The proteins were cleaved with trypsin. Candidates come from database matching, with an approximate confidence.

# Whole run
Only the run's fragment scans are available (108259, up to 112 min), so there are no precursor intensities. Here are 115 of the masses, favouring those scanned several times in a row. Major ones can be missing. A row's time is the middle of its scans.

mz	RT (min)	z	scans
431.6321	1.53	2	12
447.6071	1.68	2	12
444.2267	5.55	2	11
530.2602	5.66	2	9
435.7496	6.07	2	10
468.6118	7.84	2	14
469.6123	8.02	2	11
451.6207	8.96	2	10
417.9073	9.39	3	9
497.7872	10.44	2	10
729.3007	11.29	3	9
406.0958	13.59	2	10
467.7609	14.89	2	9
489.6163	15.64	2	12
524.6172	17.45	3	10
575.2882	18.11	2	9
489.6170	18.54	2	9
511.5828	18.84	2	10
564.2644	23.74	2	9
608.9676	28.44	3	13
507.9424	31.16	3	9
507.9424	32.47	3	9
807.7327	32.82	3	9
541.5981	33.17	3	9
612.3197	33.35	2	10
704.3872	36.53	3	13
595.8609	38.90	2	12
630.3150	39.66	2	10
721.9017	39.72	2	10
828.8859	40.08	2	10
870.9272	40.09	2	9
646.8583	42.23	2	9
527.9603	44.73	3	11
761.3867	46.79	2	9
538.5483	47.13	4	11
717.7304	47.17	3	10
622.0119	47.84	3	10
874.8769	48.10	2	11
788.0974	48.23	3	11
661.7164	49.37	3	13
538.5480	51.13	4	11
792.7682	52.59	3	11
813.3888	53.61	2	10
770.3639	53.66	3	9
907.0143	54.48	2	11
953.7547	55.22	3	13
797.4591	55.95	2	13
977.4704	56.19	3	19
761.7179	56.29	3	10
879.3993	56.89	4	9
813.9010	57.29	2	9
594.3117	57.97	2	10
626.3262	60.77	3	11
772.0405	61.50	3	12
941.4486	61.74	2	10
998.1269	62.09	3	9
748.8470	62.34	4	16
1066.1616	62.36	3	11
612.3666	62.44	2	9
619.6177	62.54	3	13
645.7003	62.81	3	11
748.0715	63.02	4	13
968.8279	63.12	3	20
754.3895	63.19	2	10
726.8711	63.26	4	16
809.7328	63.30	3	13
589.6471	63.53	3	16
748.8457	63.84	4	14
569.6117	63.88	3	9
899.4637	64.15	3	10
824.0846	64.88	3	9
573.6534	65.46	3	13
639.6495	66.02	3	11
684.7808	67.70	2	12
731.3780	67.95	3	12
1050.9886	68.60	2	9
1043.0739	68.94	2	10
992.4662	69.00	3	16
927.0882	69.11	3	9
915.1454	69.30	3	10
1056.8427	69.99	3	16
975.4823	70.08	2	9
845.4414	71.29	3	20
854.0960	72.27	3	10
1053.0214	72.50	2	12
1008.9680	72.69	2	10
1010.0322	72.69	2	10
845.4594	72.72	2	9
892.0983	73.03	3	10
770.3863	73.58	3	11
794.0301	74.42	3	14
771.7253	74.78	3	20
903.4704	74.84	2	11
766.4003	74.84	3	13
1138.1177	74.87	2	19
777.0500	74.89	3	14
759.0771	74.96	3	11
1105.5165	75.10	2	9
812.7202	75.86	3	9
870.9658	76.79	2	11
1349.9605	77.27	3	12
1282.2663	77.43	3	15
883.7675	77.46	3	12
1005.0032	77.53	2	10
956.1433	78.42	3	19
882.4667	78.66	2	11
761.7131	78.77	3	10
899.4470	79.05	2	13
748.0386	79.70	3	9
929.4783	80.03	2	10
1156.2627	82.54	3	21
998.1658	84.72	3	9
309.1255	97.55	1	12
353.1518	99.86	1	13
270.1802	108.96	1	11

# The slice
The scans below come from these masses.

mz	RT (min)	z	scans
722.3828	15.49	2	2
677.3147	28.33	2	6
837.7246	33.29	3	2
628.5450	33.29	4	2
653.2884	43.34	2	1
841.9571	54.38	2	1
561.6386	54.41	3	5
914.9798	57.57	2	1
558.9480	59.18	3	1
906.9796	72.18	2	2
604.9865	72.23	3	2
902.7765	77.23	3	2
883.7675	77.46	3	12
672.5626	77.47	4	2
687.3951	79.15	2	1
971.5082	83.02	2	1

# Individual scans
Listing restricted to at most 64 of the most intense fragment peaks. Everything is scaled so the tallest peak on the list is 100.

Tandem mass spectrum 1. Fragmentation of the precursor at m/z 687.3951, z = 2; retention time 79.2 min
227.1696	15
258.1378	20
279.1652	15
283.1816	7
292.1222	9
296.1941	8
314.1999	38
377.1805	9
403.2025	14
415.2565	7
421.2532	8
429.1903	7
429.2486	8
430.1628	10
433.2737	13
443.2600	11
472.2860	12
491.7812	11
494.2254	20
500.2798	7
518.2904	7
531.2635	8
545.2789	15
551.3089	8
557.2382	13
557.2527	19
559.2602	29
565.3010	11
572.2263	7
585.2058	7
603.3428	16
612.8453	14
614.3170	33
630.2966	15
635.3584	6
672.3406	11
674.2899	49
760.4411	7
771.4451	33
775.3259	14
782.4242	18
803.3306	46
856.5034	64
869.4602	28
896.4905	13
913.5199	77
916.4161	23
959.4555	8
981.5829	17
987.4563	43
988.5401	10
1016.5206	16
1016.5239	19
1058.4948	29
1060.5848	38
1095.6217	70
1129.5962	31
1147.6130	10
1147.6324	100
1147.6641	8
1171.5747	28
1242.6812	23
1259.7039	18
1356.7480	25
What each peak is: 279.1652 is y2+ +FL | 603.3428 is y5+ +PLN | 856.5034 is y7+ +PR | 913.5199 is y8+ +G | 1060.5848 is y9+ +F | 1147.6324 is y10+ +S | 227.1696 is b2+ +II | 314.1999 is b3+ +S | 518.2904 is b5+ +FG | 771.4451 is b7+ +PR | 981.5829 is b9+ +PL | 1095.6217 is b10+ +N | 1242.6812 is b11+ +F | 896.4905 is y8-NH3+ | 1129.5962 is y10-H2O+ | 565.3010 is y10-H2O++ | 296.1941 is b3-H2O+ | 443.2600 is b4-H2O+ | 500.2798 is b5-H2O+ | 612.8453 is b11-H2O++
Likeliest peptide: IISFGPRPLNFL [99%]

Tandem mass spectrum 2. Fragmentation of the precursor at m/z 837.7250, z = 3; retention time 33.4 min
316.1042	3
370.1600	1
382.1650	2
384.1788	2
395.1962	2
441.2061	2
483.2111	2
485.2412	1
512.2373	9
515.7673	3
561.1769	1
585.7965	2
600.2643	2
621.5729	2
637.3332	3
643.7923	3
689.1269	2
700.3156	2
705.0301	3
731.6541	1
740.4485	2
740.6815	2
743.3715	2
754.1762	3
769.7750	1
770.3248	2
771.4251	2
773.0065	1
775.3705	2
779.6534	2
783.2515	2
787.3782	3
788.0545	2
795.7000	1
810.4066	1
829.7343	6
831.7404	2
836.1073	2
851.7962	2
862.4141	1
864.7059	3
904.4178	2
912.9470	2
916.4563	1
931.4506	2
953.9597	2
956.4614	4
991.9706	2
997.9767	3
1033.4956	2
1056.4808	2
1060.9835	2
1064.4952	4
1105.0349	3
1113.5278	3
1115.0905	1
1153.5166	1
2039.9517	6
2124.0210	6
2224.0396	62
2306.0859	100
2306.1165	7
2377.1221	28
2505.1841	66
What each peak is: 862.4141 is y15++ | 912.9470 is y16++ +T | 956.4614 is y17++ +S | 991.9706 is y18++ +A | 2039.9517 is y19+ +G | 2224.0396 is y21+ +PS | 904.4178 is y16-NH3++ | 2306.0859 is y22-NH3+
Likeliest peptide: GMVPSGASTGEYEAVELRDGDKSR [90%]

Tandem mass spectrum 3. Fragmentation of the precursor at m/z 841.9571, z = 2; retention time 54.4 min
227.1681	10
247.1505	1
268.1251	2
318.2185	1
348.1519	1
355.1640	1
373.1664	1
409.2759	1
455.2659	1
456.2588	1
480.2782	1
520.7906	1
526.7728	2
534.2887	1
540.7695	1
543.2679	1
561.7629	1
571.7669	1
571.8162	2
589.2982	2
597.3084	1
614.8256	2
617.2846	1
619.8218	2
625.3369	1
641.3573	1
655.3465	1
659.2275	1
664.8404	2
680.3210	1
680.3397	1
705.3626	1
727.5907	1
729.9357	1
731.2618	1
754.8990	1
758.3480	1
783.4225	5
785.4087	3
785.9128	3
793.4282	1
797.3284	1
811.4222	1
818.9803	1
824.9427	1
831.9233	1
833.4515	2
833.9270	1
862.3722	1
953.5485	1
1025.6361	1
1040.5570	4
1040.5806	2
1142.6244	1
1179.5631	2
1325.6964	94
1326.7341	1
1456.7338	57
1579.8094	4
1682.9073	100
What each peak is: 783.4225 is y7+ | 953.5485 is y9+ +IG | 1040.5806 is y10+ +S | 520.7906 is y10++ | 614.8256 is y12++ +ST | 1325.6964 is y13+ +P | 1456.7338 is y14+ +M | 785.4087 is y15++ +I | 455.2659 is b4+ | 625.3369 is b6-H2O+ | 833.4515 is precursor-NH3++ | 1682.9073 is precursor+ | 373.1664 is PSTS internal | 785.9128 is y15++ isotope
Likeliest peptide: LIMPSTSIGHLTDAVK [90%]

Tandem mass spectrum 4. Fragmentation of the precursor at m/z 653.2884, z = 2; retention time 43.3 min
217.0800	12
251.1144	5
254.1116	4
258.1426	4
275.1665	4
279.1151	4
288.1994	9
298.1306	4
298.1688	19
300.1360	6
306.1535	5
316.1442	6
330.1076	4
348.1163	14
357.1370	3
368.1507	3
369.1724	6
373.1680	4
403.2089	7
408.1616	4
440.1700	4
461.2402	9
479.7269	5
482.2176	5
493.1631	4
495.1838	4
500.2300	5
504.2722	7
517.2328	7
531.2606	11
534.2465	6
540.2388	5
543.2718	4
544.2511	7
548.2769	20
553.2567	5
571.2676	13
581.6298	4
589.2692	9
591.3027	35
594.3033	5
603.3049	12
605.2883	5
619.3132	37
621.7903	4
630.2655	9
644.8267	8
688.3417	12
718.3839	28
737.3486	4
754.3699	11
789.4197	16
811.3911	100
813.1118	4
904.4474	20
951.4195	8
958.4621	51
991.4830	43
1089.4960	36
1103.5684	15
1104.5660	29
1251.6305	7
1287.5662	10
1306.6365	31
What each peak is: nothing assigned
Likeliest peptide: no peptide assigned
Several fragments fit a peptide of similar m/z: TTLSDAVASWQK, 2+, precursor 653.83. Ions: 718.3839 is y6+ | 789.4197 is y7+ | 904.4474 is y8+ | 991.4830 is y9+ | 1104.5660 is y10+

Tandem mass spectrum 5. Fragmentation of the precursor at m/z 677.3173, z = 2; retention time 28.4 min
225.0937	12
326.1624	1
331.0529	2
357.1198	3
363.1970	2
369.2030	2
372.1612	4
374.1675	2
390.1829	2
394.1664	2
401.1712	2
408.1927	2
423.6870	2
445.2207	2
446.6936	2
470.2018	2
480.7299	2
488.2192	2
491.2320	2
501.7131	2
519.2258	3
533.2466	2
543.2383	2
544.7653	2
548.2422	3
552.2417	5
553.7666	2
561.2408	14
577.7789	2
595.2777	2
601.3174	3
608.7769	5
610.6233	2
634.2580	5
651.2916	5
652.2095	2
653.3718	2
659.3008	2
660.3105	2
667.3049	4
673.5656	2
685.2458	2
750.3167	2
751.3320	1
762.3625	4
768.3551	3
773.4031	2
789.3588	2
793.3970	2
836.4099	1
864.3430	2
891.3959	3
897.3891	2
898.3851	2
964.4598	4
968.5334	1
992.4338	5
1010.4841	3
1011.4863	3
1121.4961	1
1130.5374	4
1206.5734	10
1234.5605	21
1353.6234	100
What each peak is: 225.0937 is b2+ +SH | 372.1612 is b3+ +F | 519.2258 is b4+ +F | 634.2580 is b5+ +D | 762.3625 is b6+ +K | 891.3959 is b7+ +E | 992.4338 is b8+ +T | 1121.4961 is b9+ +E | 561.2408 is b9++ | 1234.5605 is b10+ +L | 445.2207 is y4-H2O+ | 964.4598 is y8-H2O+ | 488.2192 is b8-NH3++ | 552.2417 is b9-H2O++ | 608.7769 is b10-H2O++ | 491.2320 is a4+ | 1353.6234 is precursor+
Likeliest peptide: SHFFDKETELT [99%]

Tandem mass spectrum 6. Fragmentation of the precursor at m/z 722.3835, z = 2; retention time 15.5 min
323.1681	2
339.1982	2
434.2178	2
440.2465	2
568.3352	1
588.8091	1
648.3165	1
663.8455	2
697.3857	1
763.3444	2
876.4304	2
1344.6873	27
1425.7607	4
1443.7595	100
What each peak is: 434.2178 is y4+ | 648.3165 is y6+ +VD | 763.3444 is y7+ +D | 876.4304 is y8+ +I | 588.8091 is y11++ +ATK | 1344.6873 is y13+ +PA | 339.1982 is b4+ | 440.2465 is b5+ +T | 568.3352 is b6+ +K | 663.8455 is y13-H2O++ | 1443.7595 is precursor+
Likeliest peptide: VPAATKIDVDETGK [99%]

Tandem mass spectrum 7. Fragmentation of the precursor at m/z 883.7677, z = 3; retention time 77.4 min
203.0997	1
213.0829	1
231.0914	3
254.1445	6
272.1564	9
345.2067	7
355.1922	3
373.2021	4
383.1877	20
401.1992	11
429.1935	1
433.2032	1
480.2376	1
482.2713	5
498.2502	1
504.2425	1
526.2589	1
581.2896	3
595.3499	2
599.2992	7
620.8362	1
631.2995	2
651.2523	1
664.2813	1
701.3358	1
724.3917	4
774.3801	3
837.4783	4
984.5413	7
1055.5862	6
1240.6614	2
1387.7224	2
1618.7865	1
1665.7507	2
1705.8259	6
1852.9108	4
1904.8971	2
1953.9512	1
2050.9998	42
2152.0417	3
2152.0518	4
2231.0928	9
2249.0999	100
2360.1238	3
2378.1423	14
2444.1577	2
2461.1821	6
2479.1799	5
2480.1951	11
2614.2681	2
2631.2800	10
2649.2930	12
What each peak is: 345.2067 is y3+ +PTK | 482.2713 is y4+ +H | 595.3499 is y5+ +L | 724.3917 is y6+ +E | 837.4783 is y7+ +L | 984.5413 is y8+ +F | 1055.5862 is y9+ +A | 1240.6614 is y11+ +GQ | 620.8362 is y11++ | 1387.7224 is y12+ +F | 774.3801 is y13++ +C[+57.0215] | 1618.7865 is y14+ +A | 1705.8259 is y15+ +S | 1852.9108 is y16+ +F | 1953.9512 is y17+ +T | 2050.9998 is y18+ +P | 2152.0518 is y19+ +T | 2249.0999 is y20+ +P | 2378.1423 is y21+ +E | 2479.1799 is y22+ +T | 272.1564 is b3+ +GIT | 401.1992 is b4+ +E | 498.2502 is b5+ +P | 599.2992 is b6+ +T | 1665.7507 is b16+ | 2231.0928 is y20-H2O+ | 2360.1238 is y21-H2O+ | 2461.1821 is y22-H2O+ | 254.1445 is b3-H2O+ | 383.1877 is b4-H2O+ | 480.2376 is b5-H2O+ | 581.2896 is b6-H2O+ | 2649.2930 is precursor+ | 429.1935 is TEPT internal | 433.2032 is PTFS internal | 504.2425 is PTFSA internal | 2480.1951 is y22+ isotope
Likeliest peptide: GITEPTPTFSAC[+57.0215]FGQAFLELHPTK [99%]

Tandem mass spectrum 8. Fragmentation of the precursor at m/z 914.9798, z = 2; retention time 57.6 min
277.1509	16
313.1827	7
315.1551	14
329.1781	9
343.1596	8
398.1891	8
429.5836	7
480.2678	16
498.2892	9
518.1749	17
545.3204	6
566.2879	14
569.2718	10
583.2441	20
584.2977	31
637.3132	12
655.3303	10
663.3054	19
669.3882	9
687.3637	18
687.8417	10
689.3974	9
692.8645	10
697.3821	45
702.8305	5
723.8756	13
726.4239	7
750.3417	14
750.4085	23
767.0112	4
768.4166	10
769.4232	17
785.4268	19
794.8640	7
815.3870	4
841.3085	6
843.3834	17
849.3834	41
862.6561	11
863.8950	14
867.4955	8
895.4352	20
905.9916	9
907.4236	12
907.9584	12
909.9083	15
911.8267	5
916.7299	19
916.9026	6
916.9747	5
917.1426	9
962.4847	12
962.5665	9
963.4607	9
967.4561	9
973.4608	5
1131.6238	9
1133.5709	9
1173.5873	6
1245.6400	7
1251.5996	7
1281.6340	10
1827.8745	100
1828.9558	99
What each peak is: 849.3834 is y7+ | 962.4847 is y8+ +I | 1245.6400 is y11+ +IAV | 687.3637 is y12++ +Q | 584.2977 is b6+ | 697.3821 is b7+ +I | 768.4166 is b8+ +A | 867.4955 is b9+ +V | 566.2879 is b6-H2O+ | 750.4085 is b8-H2O+ | 962.5665 is b10-H2O+ | 669.3882 is a7+ | 905.9916 is precursor-H2O++ | 1828.9558 is precursor+ | 313.1827 is AQI internal
Likeliest peptide: EALAAQIAVIGENM[+15.9949]NIR [90%]

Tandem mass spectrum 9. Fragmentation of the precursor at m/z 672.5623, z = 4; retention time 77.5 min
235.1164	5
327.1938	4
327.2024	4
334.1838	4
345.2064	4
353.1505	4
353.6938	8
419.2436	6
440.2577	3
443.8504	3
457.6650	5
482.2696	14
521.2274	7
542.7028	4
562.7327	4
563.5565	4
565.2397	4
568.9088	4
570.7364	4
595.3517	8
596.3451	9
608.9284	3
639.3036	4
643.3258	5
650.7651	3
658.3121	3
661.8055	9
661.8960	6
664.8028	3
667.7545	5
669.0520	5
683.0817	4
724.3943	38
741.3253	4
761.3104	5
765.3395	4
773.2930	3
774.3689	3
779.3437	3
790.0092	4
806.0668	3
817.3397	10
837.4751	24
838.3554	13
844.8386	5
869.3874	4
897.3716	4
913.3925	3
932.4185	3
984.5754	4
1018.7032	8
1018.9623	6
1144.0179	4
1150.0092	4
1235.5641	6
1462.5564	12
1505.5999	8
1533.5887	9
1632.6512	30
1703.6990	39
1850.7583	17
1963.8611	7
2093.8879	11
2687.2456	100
What each peak is: 345.2064 is y3+ +PTK | 482.2696 is y4+ +H | 595.3517 is y5+ +L | 724.3943 is y6+ +E | 837.4751 is y7+ +L | 419.2436 is y7++ | 774.3689 is y13++ | 658.3121 is y23++++ | 1632.6512 is b15+ | 1703.6990 is b16+ +A | 1850.7583 is b17+ +F | 1963.8611 is b18+ +L | 327.2024 is y3-H2O+ | 353.6938 is y6-H2O++ | 817.3397 is b8-H2O+ | 2687.2456 is precursor+
Likeliest peptide: GITEPTPTFSAC[+57.0215]FGQAFLELHPTK + a calcium ion in place of two protons (+37.947 Da) (site open) [40%]

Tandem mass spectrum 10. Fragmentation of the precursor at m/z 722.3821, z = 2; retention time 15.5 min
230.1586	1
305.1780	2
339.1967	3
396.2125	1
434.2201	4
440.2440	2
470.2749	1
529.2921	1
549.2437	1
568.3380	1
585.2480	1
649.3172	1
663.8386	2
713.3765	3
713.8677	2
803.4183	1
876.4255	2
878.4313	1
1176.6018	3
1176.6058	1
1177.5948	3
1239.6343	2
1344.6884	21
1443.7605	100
The same precursor as scan 6 and at about the same time. The peaks in common include scan 6's b4+, b5+, b6+, y4+, y8+ and y13+.
What each peak is: 305.1780 is y3+ +TGK | 434.2201 is y4+ +E | 549.2437 is y5+ +D | 876.4255 is y8+ +IDV | 1176.6058 is y11+ +ATK | 1344.6884 is y13+ +PA | 339.1967 is b4+ | 440.2440 is b5+ +T | 568.3380 is b6+ +K | 649.3172 is b13++ | 663.8386 is y13-H2O++ | 713.3765 is precursor-H2O++ | 713.8677 is precursor-NH3++
Likeliest peptide: VPAATKIDVDETGK [99%]

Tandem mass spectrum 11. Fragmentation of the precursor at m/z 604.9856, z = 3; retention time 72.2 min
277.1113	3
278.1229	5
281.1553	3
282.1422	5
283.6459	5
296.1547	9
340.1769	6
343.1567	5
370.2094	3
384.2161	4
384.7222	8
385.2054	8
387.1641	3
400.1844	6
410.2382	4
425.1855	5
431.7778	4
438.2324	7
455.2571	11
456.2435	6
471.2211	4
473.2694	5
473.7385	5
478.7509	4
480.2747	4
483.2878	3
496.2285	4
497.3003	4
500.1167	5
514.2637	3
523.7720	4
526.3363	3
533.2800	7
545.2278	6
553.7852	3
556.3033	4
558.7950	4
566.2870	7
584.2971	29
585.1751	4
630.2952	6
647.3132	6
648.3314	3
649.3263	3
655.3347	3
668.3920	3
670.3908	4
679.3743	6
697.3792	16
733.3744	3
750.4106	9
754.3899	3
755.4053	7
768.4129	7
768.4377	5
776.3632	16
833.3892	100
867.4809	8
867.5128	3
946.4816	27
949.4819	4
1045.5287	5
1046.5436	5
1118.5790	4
Compared with scan 8, this peptide measures about 16.01 Da lighter. The peaks in common include that scan's b6+, b7+, b8+ and b9+. Shifted by that mass, divided by the ion's charge: that scan's y7+ to 833.3892, y8+ to 946.4816, y12++ to 679.3743.
What each peak is: 533.2800 is y4+ | 647.3132 is y5+ +N | 776.3632 is y6+ +E | 833.3892 is y7+ +G | 946.4816 is y8+ +I | 473.7385 is y8++ | 1045.5287 is y9+ +V | 558.7950 is y10++ +A | 679.3743 is y12++ +QI | 750.4106 is y14++ +AA | 385.2054 is b4+ | 456.2435 is b5+ +A | 584.2971 is b6+ +Q | 697.3792 is b7+ +I | 768.4129 is b8+ +A | 867.4809 is b9+ +V | 630.2952 is y5-NH3+ | 514.2637 is y9-H2O++ | 296.1547 is b3-H2O+ | 438.2324 is b5-H2O+ | 566.2870 is b6-H2O+ | 556.3033 is a6+
Likeliest peptide: EALAAQIAVIGENMNIR [99%]

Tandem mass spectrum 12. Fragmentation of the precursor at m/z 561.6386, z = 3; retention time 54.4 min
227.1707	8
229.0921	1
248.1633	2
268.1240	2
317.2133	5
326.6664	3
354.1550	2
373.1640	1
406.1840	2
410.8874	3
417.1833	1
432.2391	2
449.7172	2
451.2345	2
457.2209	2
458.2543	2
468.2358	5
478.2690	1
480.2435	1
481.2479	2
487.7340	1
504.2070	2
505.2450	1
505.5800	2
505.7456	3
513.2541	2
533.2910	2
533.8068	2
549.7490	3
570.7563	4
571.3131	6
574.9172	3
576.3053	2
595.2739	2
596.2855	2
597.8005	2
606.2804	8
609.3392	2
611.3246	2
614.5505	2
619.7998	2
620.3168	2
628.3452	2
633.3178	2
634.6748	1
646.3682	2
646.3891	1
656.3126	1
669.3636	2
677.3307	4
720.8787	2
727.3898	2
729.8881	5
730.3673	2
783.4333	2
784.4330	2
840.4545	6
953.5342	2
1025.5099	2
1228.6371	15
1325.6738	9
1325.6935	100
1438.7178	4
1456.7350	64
The same neutral mass as scan 3, in a different charge state and at about the same time. The peaks in common include scan 3's y7+, y9+, y13+ and y14+.
What each peak is: 317.2133 is y3+ +AVK | 432.2391 is y4+ +D | 533.2910 is y5+ +T | 646.3682 is y6+ +L | 783.4333 is y7+ +H | 840.4545 is y8+ +G | 953.5342 is y9+ +I | 571.3131 is y11++ +TS | 1228.6371 is y12+ +S | 1325.6935 is y13+ +P | 1456.7350 is y14+ +M | 227.1707 is b2+ +LI | 730.3673 is b7+ | 1438.7178 is y14-H2O+
Likeliest peptide: LIMPSTSIGHLTDAVK [99%]

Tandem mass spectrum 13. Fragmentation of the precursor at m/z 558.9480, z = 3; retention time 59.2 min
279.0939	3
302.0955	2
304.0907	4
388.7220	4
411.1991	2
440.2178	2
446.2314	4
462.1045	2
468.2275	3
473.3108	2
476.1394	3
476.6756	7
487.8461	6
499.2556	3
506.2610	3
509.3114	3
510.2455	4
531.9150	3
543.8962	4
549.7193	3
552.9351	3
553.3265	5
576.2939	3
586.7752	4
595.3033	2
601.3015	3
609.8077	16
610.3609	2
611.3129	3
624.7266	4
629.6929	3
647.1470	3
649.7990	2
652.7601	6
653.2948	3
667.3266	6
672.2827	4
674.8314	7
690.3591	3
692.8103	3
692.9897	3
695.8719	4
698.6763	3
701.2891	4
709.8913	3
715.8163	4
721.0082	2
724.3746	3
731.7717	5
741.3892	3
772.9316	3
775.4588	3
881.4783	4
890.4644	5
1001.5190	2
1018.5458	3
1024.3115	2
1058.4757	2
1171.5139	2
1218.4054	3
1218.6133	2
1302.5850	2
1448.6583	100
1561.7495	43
What each peak is: 506.2610 is y4+ | 775.4588 is y6+ +LR | 890.4644 is y7+ +D | 1018.5458 is y8+ +Q | 1218.6133 is y10+ +AE | 609.8077 is y10++ | 667.3266 is y11++ +D | 1448.6583 is y12+ +D | 1561.7495 is y13+ +I | 1001.5190 is y8-NH3+ | 601.3015 is y10-NH3++ | 576.2939 is b10-H2O++ | 302.0955 is DDA internal
Likeliest peptide: IIDDAEQDLRDLMK [99%]

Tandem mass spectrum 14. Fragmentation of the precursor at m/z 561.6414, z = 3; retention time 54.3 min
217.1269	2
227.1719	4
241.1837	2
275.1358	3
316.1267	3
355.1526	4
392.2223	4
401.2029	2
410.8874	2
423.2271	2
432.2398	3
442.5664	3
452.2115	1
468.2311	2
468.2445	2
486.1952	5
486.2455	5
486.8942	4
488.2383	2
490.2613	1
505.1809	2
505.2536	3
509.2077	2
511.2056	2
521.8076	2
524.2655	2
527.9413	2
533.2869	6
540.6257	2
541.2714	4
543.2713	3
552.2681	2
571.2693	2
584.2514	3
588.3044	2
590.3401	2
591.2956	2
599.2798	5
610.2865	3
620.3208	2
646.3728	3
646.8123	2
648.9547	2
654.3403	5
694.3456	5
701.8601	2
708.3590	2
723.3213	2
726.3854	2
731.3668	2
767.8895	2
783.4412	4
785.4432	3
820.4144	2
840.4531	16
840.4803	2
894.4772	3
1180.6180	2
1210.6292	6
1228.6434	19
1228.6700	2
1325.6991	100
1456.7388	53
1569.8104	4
The same neutral mass as scan 3, at another charge and at about the same time. The peaks in common include that scan's y7+, y13+ and y14+.
What each peak is: 432.2398 is y4+ | 533.2869 is y5+ +T | 646.3728 is y6+ +L | 783.4412 is y7+ +H | 392.2223 is y7++ | 840.4531 is y8+ +G | 1228.6434 is y12+ | 1325.6991 is y13+ +P | 1456.7388 is y14+ +M | 1569.8104 is y15+ +I | 227.1719 is b2+ +LI | 1210.6292 is y12-H2O+ | 654.3403 is y13-H2O++ | 401.2029 is LTDA internal | 543.2713 is PSTSIG internal
Likeliest peptide: LIMPSTSIGHLTDAVK [99%]

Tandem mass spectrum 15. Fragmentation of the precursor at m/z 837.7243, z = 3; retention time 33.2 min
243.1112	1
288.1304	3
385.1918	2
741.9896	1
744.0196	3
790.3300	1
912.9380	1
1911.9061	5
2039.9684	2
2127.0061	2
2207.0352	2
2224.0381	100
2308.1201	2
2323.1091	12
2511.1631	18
The same precursor as scan 2 and at about the same time. Shared peaks include that scan's y16++, y19+ and y21+.
What each peak is: 912.9380 is y16++ | 1911.9061 is y17+ +S | 2039.9684 is y19+ +GA | 2127.0061 is y20+ +S | 2224.0381 is y21+ +P | 2323.1091 is y22+ +V | 385.1918 is b4+ | 2207.0352 is y21-NH3+
Likeliest peptide: GMVPSGASTGEYEAVELRDGDKSR [90%]

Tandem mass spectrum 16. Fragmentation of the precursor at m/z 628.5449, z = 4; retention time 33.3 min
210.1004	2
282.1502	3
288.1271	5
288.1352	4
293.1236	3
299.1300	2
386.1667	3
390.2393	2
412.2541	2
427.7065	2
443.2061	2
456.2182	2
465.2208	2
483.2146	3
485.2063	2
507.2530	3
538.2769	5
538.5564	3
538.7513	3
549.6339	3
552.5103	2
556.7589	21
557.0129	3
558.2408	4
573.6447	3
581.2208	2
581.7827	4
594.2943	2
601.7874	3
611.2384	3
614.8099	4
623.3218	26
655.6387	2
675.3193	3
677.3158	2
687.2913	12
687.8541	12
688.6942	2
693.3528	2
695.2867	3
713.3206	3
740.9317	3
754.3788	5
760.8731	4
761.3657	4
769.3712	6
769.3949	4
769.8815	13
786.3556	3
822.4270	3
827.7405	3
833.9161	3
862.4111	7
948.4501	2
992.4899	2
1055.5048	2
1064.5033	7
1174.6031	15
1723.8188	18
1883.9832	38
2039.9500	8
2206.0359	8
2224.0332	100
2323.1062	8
Same neutral mass as scan 15, at another charge and at about the same time. The peaks in common include scan 15's y19+, y21+ and y22+.
What each peak is: 390.2393 is y3+ +KSR | 677.3158 is y6+ +DGD | 538.2769 is y9++ +ELR | 1174.6031 is y10+ +V | 623.3218 is y11++ +A | 687.8541 is y12++ +E | 769.3949 is y13++ +Y | 833.9161 is y14++ +E | 1723.8188 is y15+ +G | 862.4111 is y15++ | 2039.9500 is y19+ | 2224.0332 is y21+ +PS | 2323.1062 is y22+ +V | 288.1352 is b3+ +GMV | 614.8099 is y11-NH3++ | 760.8731 is y13-NH3++ | 2206.0359 is y21-H2O+
Likeliest peptide: GMVPSGASTGEYEAVELRDGDKSR [99%]

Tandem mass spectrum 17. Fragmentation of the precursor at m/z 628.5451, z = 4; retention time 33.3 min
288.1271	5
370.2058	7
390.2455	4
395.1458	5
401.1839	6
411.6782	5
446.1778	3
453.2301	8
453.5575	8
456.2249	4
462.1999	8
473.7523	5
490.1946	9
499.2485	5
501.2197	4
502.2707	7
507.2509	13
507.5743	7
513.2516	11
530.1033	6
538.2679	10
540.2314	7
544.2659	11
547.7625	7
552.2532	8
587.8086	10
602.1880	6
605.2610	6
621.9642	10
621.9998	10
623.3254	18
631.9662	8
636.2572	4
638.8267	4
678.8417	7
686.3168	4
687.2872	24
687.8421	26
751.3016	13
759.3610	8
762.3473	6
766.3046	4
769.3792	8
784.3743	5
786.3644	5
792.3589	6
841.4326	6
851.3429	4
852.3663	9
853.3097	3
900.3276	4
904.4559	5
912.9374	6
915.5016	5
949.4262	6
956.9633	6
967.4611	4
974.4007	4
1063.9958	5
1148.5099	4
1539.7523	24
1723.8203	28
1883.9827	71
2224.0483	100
The same precursor as scan 16 and at about the same time. Recurring here: scan 16's y3+, y9++, y11++, y12++, y13++, y15+ and y21+.
What each peak is: 390.2455 is y3+ +KSR | 473.7523 is y8++ | 538.2679 is y9++ +E | 587.8086 is y10++ +V | 623.3254 is y11++ +A | 687.8421 is y12++ +E | 769.3792 is y13++ +Y | 513.2516 is y13+++ | 1723.8203 is y15+ +GE | 912.9374 is y16++ +T | 1063.9958 is y20++ | 2224.0483 is y21+ +P | 974.4007 is b11+ | 678.8417 is y12-H2O++
Likeliest peptide: GMVPSGASTGEYEAVELRDGDKSR [90%]

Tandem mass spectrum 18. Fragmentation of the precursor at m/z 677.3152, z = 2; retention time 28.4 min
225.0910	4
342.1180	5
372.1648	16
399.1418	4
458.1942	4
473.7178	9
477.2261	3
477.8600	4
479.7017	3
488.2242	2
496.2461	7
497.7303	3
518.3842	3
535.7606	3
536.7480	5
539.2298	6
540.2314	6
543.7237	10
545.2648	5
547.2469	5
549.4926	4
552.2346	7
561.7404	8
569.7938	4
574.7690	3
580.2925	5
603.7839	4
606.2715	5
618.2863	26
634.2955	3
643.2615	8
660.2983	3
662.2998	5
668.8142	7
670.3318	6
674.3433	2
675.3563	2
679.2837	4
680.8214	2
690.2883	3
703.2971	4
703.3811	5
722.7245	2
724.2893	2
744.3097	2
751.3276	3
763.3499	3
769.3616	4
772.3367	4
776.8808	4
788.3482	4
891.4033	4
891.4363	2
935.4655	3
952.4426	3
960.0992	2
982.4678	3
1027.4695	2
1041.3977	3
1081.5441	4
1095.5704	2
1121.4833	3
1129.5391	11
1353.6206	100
The same precursor as scan 5 and at about the same time. Shared peaks include that scan's b3+, b7+ and b9+.
What each peak is: 982.4678 is y8+ | 1129.5391 is y9+ +F | 372.1648 is b3+ +SHF | 891.4033 is b7+ | 1121.4833 is b9+ +TE | 1353.6206 is precursor+
Likeliest peptide: SHFFDKETELT [55%]

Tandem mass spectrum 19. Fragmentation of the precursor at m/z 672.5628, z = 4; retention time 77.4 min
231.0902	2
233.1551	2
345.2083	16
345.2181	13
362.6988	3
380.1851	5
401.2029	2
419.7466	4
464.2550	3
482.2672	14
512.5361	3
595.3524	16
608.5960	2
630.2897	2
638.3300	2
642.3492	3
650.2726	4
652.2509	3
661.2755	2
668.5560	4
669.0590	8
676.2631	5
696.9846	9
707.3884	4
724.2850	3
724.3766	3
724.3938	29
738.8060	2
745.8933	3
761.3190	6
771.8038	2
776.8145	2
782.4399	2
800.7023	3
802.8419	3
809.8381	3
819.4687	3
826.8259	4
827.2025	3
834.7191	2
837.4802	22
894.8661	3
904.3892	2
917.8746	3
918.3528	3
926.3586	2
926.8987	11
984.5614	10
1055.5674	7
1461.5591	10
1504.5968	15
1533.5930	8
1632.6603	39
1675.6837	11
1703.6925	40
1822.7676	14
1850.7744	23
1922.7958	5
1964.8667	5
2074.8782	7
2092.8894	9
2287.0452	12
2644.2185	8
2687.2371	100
What each peak is: nothing assigned
Likeliest peptide: no confident match

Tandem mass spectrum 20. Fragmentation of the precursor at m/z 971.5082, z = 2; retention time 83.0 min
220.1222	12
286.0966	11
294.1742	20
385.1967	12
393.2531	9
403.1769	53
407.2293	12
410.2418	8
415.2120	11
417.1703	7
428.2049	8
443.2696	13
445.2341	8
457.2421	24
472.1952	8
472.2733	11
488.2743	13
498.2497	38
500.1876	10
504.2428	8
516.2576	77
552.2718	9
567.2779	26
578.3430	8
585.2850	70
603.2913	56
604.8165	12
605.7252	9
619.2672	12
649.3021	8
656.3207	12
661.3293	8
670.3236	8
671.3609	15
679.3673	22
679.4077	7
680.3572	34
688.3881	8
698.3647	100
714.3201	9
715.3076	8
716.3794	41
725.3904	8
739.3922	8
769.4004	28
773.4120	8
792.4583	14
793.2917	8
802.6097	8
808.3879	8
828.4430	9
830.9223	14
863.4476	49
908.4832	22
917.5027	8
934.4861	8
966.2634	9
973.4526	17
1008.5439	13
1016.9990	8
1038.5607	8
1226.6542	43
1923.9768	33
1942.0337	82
What each peak is: 393.2531 is y3+ +VFK | 679.3673 is y6+ +NTA | 792.4583 is y7+ +I | 1008.5439 is y9+ +TD | 1226.6542 is y11+ +FA | 403.1769 is b4+ | 516.2576 is b5+ +L | 603.2913 is b6+ +S | 716.3794 is b7+ +I | 863.4476 is b8+ +F | 934.4861 is b9+ +A | 604.8165 is y11-H2O++ | 498.2497 is b5-H2O+ | 585.2850 is b6-H2O+ | 698.3647 is b7-H2O+ | 688.3881 is a7+
Likeliest peptide: TTAELSIFATDINTAVFK [99%]

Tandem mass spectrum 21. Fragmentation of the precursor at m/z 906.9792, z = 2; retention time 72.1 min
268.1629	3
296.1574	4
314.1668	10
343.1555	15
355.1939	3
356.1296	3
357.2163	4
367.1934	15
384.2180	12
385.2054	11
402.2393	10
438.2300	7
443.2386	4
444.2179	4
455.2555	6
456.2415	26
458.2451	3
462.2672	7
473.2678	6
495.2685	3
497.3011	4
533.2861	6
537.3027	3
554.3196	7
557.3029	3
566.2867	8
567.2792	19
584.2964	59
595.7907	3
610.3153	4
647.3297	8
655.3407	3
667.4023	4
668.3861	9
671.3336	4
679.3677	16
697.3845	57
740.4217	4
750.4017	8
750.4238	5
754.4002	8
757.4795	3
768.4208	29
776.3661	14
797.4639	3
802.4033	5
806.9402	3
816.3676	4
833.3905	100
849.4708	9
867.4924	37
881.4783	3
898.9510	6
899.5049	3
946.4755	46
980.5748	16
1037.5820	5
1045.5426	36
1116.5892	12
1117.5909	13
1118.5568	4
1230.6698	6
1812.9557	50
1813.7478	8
The same neutral mass as scan 11, in a different charge state and at about the same time. The peaks in common include that scan's b9+, y4+, y6+, y7+, y8+, y9+, y12++ and y14++.
What each peak is: 402.2393 is y3+ +NIR | 533.2861 is y4+ +M | 647.3297 is y5+ +N | 776.3661 is y6+ +E | 833.3905 is y7+ +G | 946.4755 is y8+ +I | 1045.5426 is y9+ +V | 1116.5892 is y10+ +A | 679.3677 is y12++ +QI | 750.4017 is y14++ +AA | 806.9402 is y15++ +L | 314.1668 is b3+ +EAL | 385.2054 is b4+ +A | 456.2415 is b5+ +A | 584.2964 is b6+ +Q | 697.3845 is b7+ +I | 768.4208 is b8+ +A | 867.4924 is b9+ +V | 980.5748 is b10+ +I | 1037.5820 is b11+ +G | 816.3676 is y7-NH3+ | 296.1574 is b3-H2O+ | 367.1934 is b4-H2O+ | 438.2300 is b5-H2O+ | 566.2867 is b6-H2O+ | 567.2792 is b6-NH3+ | 750.4238 is b8-H2O+ | 849.4708 is b9-H2O+ | 740.4217 is a8+ | 1812.9557 is precursor+ | 1117.5909 is y10+ isotope
Likeliest peptide: EALAAQIAVIGENMNIR [99%]

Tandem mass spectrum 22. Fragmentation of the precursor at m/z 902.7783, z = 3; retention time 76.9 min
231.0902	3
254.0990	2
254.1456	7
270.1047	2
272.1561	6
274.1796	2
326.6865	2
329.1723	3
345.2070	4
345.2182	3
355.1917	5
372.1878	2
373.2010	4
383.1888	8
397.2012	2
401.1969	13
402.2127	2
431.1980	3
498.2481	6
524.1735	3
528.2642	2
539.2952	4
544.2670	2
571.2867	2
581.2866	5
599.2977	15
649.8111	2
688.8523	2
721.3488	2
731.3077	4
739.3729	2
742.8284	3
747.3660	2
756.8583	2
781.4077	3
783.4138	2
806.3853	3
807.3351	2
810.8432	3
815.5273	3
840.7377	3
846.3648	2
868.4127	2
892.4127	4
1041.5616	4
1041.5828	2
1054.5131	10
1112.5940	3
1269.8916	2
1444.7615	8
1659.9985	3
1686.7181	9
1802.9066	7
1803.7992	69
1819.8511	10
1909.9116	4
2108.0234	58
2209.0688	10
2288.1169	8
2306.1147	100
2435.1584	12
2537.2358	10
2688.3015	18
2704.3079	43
Against scan 7, the neutral mass is about 57.03 Da heavier. The peaks in common include scan 7's b3+, b4+, b5+ and b6+. Shifted by that mass: scan 7's y4+ to 539.2952, y6+ to 781.4077, y8+ to 1041.5828, y9+ to 1112.5940, y12+ to 1444.7615.
What each peak is: 345.2182 is y3+ +PTK | 539.2952 is y4+ +H[+57.0215] | 326.6865 is y5++ +L | 781.4077 is y6+ +E | 1041.5828 is y8+ +FL | 1112.5940 is y9+ +A | 1444.7615 is y12+ +FGQ | 1909.9116 is y16+ | 2108.0234 is y18+ +PT | 1054.5131 is y18++ | 2209.0688 is y19+ +T | 2306.1147 is y20+ +P | 2435.1584 is y21+ +E | 272.1561 is b3+ +GIT | 401.1969 is b4+ +E | 498.2481 is b5+ +P | 599.2977 is b6+ +T | 2288.1169 is y20-H2O+ | 254.1456 is b3-H2O+ | 383.1888 is b4-H2O+ | 581.2866 is b6-H2O+
Likeliest peptide: GITEPTPTFSAC[+57.0215]FGQAFLELH[+57.0215]PTK [90%]

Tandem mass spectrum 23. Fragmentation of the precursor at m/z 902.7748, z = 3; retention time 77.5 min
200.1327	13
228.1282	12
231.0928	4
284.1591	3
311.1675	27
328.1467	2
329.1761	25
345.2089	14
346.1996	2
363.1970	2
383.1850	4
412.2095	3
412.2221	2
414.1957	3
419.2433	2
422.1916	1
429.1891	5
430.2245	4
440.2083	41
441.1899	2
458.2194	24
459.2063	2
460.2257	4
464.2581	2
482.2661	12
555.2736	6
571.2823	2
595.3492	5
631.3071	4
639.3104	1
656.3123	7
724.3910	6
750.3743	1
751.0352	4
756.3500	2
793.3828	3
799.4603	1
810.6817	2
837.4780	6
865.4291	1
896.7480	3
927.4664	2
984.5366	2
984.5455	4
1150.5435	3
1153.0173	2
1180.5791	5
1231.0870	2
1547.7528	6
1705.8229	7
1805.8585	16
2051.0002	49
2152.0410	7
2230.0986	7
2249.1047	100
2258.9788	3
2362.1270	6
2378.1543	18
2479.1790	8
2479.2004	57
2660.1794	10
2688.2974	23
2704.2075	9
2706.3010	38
Compared with scan 7, the neutral mass is about 57.02 Da heavier. Recurring here: that scan's y7+, y8+, y15+, y18+, y19+, y20+, y21+ and y22+. Shifted by that mass: that scan's b3+ to 329.1761, b4+ to 458.2194, b5+ to 555.2736, b6+ to 656.3123.
What each peak is: 345.2089 is y3+ +PTK | 482.2661 is y4+ +H | 595.3492 is y5+ +L | 724.3910 is y6+ +E | 837.4780 is y7+ +L | 419.2433 is y7++ | 984.5455 is y8+ +F | 1547.7528 is y13+ | 1705.8229 is y15+ +SA | 2051.0002 is y18+ +PTF | 2152.0410 is y19+ +T | 2249.1047 is y20+ +P | 2378.1543 is y21+ +E | 793.3828 is y21+++ | 2479.2004 is y22+ +T | 329.1761 is b3+ +[+57.0215]-GIT | 458.2194 is b4+ +E | 555.2736 is b5+ +P | 656.3123 is b6+ +T | 2362.1270 is b21+ | 464.2581 is y4-H2O+ | 1180.5791 is y21-H2O++ | 1231.0870 is y22-H2O++ | 311.1675 is b3-H2O+ | 440.2083 is b4-H2O+ | 430.2245 is a4+ | 2706.3010 is precursor+ | 328.1467 is TEP internal | 631.3071 is PTPTFS internal
Likeliest peptide: [+57.0215]-GITEPTPTFSAC[+57.0215]FGQAFLELHPTK [75%]

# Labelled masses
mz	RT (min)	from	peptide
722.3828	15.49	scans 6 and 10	VPAATKIDVDETGK
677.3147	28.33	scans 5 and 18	SHFFDKETELT
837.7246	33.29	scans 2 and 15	GMVPSGASTGEYEAVELRDGDKSR
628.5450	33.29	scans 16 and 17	GMVPSGASTGEYEAVELRDGDKSR
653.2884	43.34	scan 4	no label
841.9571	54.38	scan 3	LIMPSTSIGHLTDAVK
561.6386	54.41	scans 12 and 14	LIMPSTSIGHLTDAVK
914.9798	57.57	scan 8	EALAAQIAVIGENM[+15.9949]NIR
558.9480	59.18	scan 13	IIDDAEQDLRDLMK
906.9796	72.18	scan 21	EALAAQIAVIGENMNIR
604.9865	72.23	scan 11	EALAAQIAVIGENMNIR
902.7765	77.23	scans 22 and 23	GITEPTPTFSAC[+57.0215]FGQAFLELH[+57.0215]PTK
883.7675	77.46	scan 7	GITEPTPTFSAC[+57.0215]FGQAFLELHPTK
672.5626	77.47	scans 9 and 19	GITEPTPTFSAC[+57.0215]FGQAFLELHPTK plus a calcium ion in place of two protons (+37.947 Da), site not determined (only a guess)
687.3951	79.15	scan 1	IISFGPRPLNFL
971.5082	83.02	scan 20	TTAELSIFATDINTAVFK